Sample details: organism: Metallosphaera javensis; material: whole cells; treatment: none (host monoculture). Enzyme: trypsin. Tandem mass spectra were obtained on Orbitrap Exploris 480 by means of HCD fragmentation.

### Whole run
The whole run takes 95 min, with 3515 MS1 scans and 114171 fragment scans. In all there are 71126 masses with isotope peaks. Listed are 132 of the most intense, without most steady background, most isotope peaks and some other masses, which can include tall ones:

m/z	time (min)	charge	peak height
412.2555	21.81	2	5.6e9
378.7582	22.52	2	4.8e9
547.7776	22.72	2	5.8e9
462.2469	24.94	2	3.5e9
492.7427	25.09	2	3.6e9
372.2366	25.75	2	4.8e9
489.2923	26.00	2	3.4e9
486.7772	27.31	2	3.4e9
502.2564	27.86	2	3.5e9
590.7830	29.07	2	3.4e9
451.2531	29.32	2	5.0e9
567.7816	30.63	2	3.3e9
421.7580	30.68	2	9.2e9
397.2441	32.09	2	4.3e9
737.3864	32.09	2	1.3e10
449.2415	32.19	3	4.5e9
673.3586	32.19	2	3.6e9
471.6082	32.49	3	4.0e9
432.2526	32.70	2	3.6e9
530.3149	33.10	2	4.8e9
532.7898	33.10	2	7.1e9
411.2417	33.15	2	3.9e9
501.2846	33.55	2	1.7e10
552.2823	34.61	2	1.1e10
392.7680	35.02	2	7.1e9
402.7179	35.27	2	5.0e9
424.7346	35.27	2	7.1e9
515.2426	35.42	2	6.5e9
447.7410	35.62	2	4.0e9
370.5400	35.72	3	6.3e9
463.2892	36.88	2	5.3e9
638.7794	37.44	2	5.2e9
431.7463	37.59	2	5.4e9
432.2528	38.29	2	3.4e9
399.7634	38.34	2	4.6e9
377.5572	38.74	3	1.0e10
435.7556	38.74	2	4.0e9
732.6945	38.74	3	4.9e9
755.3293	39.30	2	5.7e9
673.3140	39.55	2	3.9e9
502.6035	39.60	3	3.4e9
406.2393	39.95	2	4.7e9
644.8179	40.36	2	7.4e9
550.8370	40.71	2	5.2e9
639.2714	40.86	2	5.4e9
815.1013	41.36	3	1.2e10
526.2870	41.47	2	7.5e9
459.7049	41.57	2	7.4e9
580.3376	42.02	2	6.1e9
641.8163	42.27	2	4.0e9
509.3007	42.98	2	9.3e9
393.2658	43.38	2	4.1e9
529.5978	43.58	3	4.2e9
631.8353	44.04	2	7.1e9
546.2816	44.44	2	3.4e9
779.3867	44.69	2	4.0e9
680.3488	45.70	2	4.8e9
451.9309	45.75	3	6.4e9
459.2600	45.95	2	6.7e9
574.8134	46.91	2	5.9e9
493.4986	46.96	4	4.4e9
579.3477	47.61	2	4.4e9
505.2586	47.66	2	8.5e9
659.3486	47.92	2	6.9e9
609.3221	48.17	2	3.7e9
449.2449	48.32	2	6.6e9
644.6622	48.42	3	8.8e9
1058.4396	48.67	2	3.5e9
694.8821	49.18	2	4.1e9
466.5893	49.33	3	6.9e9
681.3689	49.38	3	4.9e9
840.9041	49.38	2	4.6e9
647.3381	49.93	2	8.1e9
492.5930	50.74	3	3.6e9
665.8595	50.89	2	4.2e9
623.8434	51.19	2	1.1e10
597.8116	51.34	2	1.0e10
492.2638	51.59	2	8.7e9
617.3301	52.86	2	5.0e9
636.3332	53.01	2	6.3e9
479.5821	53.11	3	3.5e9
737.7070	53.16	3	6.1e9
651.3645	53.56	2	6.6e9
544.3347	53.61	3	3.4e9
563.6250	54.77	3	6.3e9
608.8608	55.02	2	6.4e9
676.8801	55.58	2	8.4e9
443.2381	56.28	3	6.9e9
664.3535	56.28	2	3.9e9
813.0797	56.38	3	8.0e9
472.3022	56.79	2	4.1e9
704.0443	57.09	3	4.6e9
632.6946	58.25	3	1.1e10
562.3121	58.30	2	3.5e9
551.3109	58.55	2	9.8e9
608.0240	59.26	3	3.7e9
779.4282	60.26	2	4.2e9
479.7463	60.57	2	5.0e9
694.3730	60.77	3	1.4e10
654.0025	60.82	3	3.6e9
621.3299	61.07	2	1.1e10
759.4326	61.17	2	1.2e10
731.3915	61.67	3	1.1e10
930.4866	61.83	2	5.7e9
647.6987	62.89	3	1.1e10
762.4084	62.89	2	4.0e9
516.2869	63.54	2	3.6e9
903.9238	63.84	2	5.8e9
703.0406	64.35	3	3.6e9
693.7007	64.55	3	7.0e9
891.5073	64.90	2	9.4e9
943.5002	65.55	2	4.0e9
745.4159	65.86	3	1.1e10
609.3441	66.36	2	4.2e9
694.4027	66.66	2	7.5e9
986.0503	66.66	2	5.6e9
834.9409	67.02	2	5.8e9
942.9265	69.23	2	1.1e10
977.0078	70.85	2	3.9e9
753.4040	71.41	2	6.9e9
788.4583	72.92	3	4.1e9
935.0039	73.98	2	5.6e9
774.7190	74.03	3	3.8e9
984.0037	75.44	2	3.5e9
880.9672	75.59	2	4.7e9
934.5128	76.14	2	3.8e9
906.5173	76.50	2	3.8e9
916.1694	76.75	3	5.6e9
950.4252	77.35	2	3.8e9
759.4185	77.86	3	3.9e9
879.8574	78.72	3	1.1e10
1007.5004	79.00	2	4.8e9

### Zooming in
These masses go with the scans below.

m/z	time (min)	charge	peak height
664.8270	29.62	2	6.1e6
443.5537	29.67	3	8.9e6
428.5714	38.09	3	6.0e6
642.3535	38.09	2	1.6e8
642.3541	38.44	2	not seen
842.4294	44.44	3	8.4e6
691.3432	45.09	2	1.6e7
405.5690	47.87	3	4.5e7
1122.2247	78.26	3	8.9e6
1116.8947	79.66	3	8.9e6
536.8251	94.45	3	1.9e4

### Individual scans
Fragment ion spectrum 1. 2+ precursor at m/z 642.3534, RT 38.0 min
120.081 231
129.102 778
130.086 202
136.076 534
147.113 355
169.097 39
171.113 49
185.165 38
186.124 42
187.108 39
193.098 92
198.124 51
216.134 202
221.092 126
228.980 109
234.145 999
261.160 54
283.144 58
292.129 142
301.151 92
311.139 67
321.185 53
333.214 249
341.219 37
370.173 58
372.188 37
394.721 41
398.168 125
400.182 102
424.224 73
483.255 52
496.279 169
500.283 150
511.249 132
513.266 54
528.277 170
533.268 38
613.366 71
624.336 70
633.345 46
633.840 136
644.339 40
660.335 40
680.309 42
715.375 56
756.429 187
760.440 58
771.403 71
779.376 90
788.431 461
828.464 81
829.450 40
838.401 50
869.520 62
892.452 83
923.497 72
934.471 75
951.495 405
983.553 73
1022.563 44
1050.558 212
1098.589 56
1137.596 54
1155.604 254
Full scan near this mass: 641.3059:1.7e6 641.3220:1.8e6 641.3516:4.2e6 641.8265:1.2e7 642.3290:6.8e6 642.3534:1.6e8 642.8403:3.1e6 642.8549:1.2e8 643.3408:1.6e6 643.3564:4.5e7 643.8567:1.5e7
Proposed sequence: KGDNIIFYVSK (prob. 99%)
Marked peaks: y2 234.145; y1-H2O 129.102; Y immonium 136.076; b7 788.431; b8 951.495; y1 147.113; y10 1155.604; y3 333.214; F immonium 120.081; b9 1050.558; y2-H2O 216.134; y1-NH3 130.086; y6 756.429; b5 528.277; y4 496.279; a5 500.283; precursor-NH3++ 633.840; b5-NH3 511.249; b4-NH3 398.168; internal GDNI 400.182; b3 301.151; b8-NH3 934.471; internal IFY 424.224; y8 983.553; a8 923.497; b7-NH3 771.403; b6-NH3 624.336; internal FY 311.139; y7 869.520; a7 760.440; b3-H2O 283.144; y9 1098.589; b10 1137.596; internal IF 261.160; b6++ 321.185; precursor-H2O++ 633.345; a9 1022.563; b2 186.124; b7++ 394.721; internal VS 187.108; b2-NH3 169.097; internal NII 341.219

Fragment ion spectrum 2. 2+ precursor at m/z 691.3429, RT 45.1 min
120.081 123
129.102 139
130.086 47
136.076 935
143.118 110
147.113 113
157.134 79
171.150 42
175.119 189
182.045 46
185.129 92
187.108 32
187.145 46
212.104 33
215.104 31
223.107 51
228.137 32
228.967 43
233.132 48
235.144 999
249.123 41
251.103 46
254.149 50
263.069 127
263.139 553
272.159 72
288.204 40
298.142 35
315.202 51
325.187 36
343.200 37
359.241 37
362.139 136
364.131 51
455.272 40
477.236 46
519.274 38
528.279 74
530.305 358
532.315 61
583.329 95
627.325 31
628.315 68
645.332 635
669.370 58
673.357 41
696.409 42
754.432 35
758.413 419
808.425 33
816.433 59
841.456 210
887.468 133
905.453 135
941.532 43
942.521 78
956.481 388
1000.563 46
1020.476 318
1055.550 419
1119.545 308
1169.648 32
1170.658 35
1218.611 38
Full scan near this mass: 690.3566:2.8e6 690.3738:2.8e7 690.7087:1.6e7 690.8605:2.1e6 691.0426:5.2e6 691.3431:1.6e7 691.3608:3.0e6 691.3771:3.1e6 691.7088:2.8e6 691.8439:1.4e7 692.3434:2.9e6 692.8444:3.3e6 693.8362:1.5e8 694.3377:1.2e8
Proposed sequence: YVVDM[Oxidation]LNGS[Formyl]AIR (prob. 85%)
Marked peaks: a2 235.144; Y immonium 136.076; y6 645.332; b2 263.139; y7 758.413; y10-CH4SO 1055.550; y9-CH4SO 956.481; y9 1020.476; y10 1119.545; y8-CH4SO 841.456; y1 175.119; internal VDM[Oxidation] 362.139; y8 905.453; internal DM[Oxidation] 263.069; internal AI 185.129; internal AI-CO 157.134; y6-NH3 628.315; b4 477.236; b6-CH4SO 673.357; y2 288.204; y11 1218.611; y3 359.241; internal VD-CO 187.108; internal VD 215.104; y6-H2O 627.325

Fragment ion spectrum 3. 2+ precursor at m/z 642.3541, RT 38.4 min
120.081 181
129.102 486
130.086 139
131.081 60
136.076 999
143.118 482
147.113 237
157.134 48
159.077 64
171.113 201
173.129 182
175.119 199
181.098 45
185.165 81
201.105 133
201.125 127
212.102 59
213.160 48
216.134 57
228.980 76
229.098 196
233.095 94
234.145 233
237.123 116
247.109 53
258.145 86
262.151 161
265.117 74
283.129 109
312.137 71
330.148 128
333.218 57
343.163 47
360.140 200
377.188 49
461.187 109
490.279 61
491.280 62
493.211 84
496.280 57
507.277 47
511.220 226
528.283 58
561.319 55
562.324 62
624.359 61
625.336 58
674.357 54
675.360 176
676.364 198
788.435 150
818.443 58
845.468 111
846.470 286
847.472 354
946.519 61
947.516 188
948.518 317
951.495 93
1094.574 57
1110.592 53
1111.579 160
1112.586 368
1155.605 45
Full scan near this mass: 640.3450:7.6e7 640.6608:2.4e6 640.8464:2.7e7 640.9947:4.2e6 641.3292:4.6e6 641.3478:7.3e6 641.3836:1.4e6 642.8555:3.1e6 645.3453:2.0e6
Same precursor as scan 1 and at about the same time. The peaks in common include scan 1's b5, b7, b8, y1, y2, y3, y4 and y10.
Proposed sequence: KGDNIIFYVSK (prob. 99%)
Marked peaks: Y immonium 136.076; y1-H2O 129.102; y1 147.113; y2 234.145; F immonium 120.081; b7 788.435; y1-NH3 130.086; b8 951.495; y5-H2O 625.336; b5 528.283; y3 333.218; y4 496.280; y2-H2O 216.134; internal DNI 343.163; y10 1155.605

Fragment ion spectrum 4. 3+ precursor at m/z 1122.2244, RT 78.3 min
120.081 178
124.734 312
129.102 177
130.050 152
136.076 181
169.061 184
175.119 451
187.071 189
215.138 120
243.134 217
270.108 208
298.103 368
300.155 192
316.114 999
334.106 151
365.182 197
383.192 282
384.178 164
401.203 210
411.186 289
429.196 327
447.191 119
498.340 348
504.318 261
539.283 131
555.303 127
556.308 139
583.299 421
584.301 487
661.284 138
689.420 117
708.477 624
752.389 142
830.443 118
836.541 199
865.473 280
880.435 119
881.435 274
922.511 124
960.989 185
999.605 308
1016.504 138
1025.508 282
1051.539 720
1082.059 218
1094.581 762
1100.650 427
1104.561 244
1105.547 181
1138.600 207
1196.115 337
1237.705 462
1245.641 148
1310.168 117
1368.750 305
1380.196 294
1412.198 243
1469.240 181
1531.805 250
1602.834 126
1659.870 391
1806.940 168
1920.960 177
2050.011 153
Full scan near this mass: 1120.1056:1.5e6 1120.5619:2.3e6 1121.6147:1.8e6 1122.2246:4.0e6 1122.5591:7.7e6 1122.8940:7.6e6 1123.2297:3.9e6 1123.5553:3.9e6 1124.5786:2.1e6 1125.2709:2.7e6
Proposed sequence: unassigned

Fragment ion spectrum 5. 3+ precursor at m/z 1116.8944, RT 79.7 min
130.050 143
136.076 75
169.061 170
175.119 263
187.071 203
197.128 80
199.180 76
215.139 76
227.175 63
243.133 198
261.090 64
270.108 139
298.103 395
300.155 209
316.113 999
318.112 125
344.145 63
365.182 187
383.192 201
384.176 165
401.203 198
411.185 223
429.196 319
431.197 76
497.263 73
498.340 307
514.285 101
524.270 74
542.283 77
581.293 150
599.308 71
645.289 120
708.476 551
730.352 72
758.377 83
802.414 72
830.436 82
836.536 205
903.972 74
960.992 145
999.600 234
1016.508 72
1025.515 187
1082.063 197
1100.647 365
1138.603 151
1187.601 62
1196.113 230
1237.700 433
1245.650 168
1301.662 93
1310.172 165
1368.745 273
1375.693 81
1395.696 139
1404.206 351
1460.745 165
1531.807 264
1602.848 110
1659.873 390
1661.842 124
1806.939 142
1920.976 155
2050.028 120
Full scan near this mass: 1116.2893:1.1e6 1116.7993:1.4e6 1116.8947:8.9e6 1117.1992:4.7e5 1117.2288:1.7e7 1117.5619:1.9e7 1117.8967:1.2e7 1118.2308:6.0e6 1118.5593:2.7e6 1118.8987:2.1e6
Proposed sequence: no peptide assigned

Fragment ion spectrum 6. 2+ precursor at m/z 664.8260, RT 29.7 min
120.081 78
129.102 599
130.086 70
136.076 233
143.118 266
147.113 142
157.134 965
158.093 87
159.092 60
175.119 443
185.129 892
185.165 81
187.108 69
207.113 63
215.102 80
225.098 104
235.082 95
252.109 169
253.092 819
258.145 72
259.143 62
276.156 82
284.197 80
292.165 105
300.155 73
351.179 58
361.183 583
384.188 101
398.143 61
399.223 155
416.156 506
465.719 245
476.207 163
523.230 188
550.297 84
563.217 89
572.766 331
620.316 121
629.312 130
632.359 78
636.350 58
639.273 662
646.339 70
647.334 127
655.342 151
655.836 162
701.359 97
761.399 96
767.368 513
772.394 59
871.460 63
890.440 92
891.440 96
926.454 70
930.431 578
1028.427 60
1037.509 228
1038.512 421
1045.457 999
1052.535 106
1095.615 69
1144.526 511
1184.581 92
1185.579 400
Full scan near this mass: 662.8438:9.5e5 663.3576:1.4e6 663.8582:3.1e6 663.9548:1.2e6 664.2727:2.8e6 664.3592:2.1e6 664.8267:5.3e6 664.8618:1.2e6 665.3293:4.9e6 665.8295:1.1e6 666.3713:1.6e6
Proposed sequence: ALVDYKYDGER (prob. 98%)
Marked peaks: y8 1045.457; a2 157.134; b2 185.129; y5 639.273; y3 361.183; y7 930.431; y6 767.368; y9 1144.526; y1 175.119; y9++ 572.766; y7++ 465.719; Y immonium 136.076; y8++ 523.230; y4 476.207; b4 399.223; y10++ 629.312; internal YK 292.165; y6++ 384.188; y1-NH3 158.093; internal VD 215.102; b3 284.197; internal VD-CO 187.108; y8-NH3 1028.427

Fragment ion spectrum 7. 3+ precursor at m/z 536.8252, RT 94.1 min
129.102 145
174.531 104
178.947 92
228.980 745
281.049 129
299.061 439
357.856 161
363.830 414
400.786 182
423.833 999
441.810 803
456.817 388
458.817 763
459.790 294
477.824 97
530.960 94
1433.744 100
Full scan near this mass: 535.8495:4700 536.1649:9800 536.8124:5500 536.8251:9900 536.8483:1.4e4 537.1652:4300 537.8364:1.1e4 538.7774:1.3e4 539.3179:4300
Proposed sequence: unknown

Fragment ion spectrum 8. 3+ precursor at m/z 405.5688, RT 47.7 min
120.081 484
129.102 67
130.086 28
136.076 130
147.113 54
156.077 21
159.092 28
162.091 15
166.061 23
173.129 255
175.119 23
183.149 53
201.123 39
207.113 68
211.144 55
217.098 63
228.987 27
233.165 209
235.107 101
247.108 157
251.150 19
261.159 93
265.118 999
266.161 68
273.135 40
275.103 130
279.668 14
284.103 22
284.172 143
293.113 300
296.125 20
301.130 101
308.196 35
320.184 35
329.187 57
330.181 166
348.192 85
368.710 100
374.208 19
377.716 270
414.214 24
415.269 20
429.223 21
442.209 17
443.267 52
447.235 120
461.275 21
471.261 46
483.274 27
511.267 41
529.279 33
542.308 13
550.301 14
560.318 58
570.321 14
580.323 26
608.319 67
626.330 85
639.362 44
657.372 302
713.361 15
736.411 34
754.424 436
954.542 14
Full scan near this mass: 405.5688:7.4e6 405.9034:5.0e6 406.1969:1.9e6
Proposed sequence: IFSLPPIYHK (prob. 99%)
Marked peaks: F immonium 120.081; y6 754.424; y5 657.372; y6++ 377.716; internal SL-CO 173.129; a2 233.165; b3-H2O 330.181; y2 284.172; Y immonium 136.076; y3 447.235; internal FS 235.107; internal YH 301.130; b2 261.159; b3 348.192; y2-H2O 266.161; internal FS-CO 207.113; internal PPIYH 608.319; y1-H2O 129.102; internal FS-H2O 217.098; y4 560.318; y5++ 329.187; internal LP 211.144; y1 147.113; internal LP-CO 183.149; b4-H2O 443.267; internal PPIY 471.261; internal PIYH 511.267; internal YH-CO 273.135; internal SL 201.123; internal LPP 308.196; y1-NH3 130.086; internal IYH 414.214; y3-H2O 429.223; b4 461.275; internal PIY 374.208; y8 954.542; y9-H2O++ 542.308

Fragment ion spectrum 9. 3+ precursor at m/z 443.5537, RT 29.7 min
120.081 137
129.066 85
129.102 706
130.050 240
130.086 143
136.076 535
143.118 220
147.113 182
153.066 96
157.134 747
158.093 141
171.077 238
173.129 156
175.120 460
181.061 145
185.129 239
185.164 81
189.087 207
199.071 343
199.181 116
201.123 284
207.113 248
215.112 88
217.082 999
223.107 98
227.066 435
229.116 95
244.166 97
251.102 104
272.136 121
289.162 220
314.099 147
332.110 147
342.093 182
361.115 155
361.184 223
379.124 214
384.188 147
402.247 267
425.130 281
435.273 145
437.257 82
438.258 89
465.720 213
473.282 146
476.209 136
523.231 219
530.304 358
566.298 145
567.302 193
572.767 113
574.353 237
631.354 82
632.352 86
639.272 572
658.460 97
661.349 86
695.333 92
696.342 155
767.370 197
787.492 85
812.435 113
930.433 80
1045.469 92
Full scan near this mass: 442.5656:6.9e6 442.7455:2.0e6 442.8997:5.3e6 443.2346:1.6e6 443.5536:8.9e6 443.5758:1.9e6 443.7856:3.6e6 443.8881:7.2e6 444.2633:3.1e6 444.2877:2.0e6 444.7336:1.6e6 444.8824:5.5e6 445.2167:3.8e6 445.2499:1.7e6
Same neutral mass as scan 6, in a different charge state and at about the same time. Shared peaks include that scan's y5, y6, y6++, y7, y7++, y8, y8++ and y9++.
Proposed sequence: ALVDYKYDGER (prob. 98%)
Marked peaks: a2 157.134; y5 639.272; Y immonium 136.076; y1 175.120; b2 185.129; y3 361.184; y8++ 523.231; y7++ 465.720; y6 767.370; y6++ 384.188; y1-NH3 158.093; y4 476.209; y9++ 572.767; y8 1045.469; y7 930.433

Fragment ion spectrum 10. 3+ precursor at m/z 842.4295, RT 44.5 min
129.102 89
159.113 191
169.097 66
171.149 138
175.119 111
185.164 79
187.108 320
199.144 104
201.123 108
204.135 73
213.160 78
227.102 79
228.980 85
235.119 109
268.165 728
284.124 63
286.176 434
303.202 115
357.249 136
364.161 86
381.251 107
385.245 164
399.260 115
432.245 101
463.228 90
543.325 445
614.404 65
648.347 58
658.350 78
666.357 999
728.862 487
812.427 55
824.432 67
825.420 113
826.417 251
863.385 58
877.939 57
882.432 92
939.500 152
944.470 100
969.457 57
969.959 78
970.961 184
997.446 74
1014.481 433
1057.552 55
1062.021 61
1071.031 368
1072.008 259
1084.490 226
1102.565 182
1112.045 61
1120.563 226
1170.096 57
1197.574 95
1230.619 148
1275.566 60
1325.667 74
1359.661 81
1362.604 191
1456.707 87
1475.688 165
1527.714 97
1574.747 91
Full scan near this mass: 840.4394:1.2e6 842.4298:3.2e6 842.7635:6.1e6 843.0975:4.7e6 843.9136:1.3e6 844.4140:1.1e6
Proposed sequence: no confident match

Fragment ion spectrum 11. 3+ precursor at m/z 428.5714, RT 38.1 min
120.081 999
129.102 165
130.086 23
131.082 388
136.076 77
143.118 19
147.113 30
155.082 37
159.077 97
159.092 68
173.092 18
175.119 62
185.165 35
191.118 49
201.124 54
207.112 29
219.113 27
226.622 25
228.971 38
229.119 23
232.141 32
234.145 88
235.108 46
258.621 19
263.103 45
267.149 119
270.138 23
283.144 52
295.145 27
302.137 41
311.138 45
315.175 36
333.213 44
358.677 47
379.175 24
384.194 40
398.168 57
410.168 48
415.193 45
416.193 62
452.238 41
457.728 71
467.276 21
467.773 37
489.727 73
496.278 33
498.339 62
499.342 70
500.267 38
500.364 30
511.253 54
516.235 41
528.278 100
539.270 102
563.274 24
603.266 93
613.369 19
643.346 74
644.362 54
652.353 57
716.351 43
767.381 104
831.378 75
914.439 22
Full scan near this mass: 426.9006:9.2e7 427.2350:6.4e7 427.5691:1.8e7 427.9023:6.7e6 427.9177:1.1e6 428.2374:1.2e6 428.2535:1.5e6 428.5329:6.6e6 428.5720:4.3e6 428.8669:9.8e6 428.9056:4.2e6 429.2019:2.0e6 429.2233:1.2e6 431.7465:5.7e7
Same neutral mass as scan 1, at another charge and at about the same time. The peaks in common include scan 1's b5, y1, y2, y3 and y4.
Proposed sequence: KGDNIIFYVSK (prob. 99%)
Marked peaks: F immonium 120.081; y1-H2O 129.102; b5 528.278; y2 234.145; Y immonium 136.076; y5 643.346; b4-NH3 398.168; b5-NH3 511.253; b3-H2O 283.144; b4 415.193; y3 333.213; y4 496.278; y1 147.113; y1-NH3 130.086
Probably mixed in: SAFFDLSHM[Oxidation]GR (3+, m/z 428.53): b2 159.077; y1 175.119; y2 232.141; y3 379.175; y4 516.235; y5 603.266; y6 716.351; y7 831.378

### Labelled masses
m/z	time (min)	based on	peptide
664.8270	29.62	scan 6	ALVDYKYDGER
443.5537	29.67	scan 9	ALVDYKYDGER
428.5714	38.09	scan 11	KGDNIIFYVSK
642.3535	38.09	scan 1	KGDNIIFYVSK
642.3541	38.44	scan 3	KGDNIIFYVSK
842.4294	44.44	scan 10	unknown
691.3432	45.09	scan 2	YVVDM[Oxidation]LNGS[Formyl]AIR
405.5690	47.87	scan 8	IFSLPPIYHK
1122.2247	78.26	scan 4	unknown
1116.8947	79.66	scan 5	unknown
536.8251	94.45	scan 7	unknown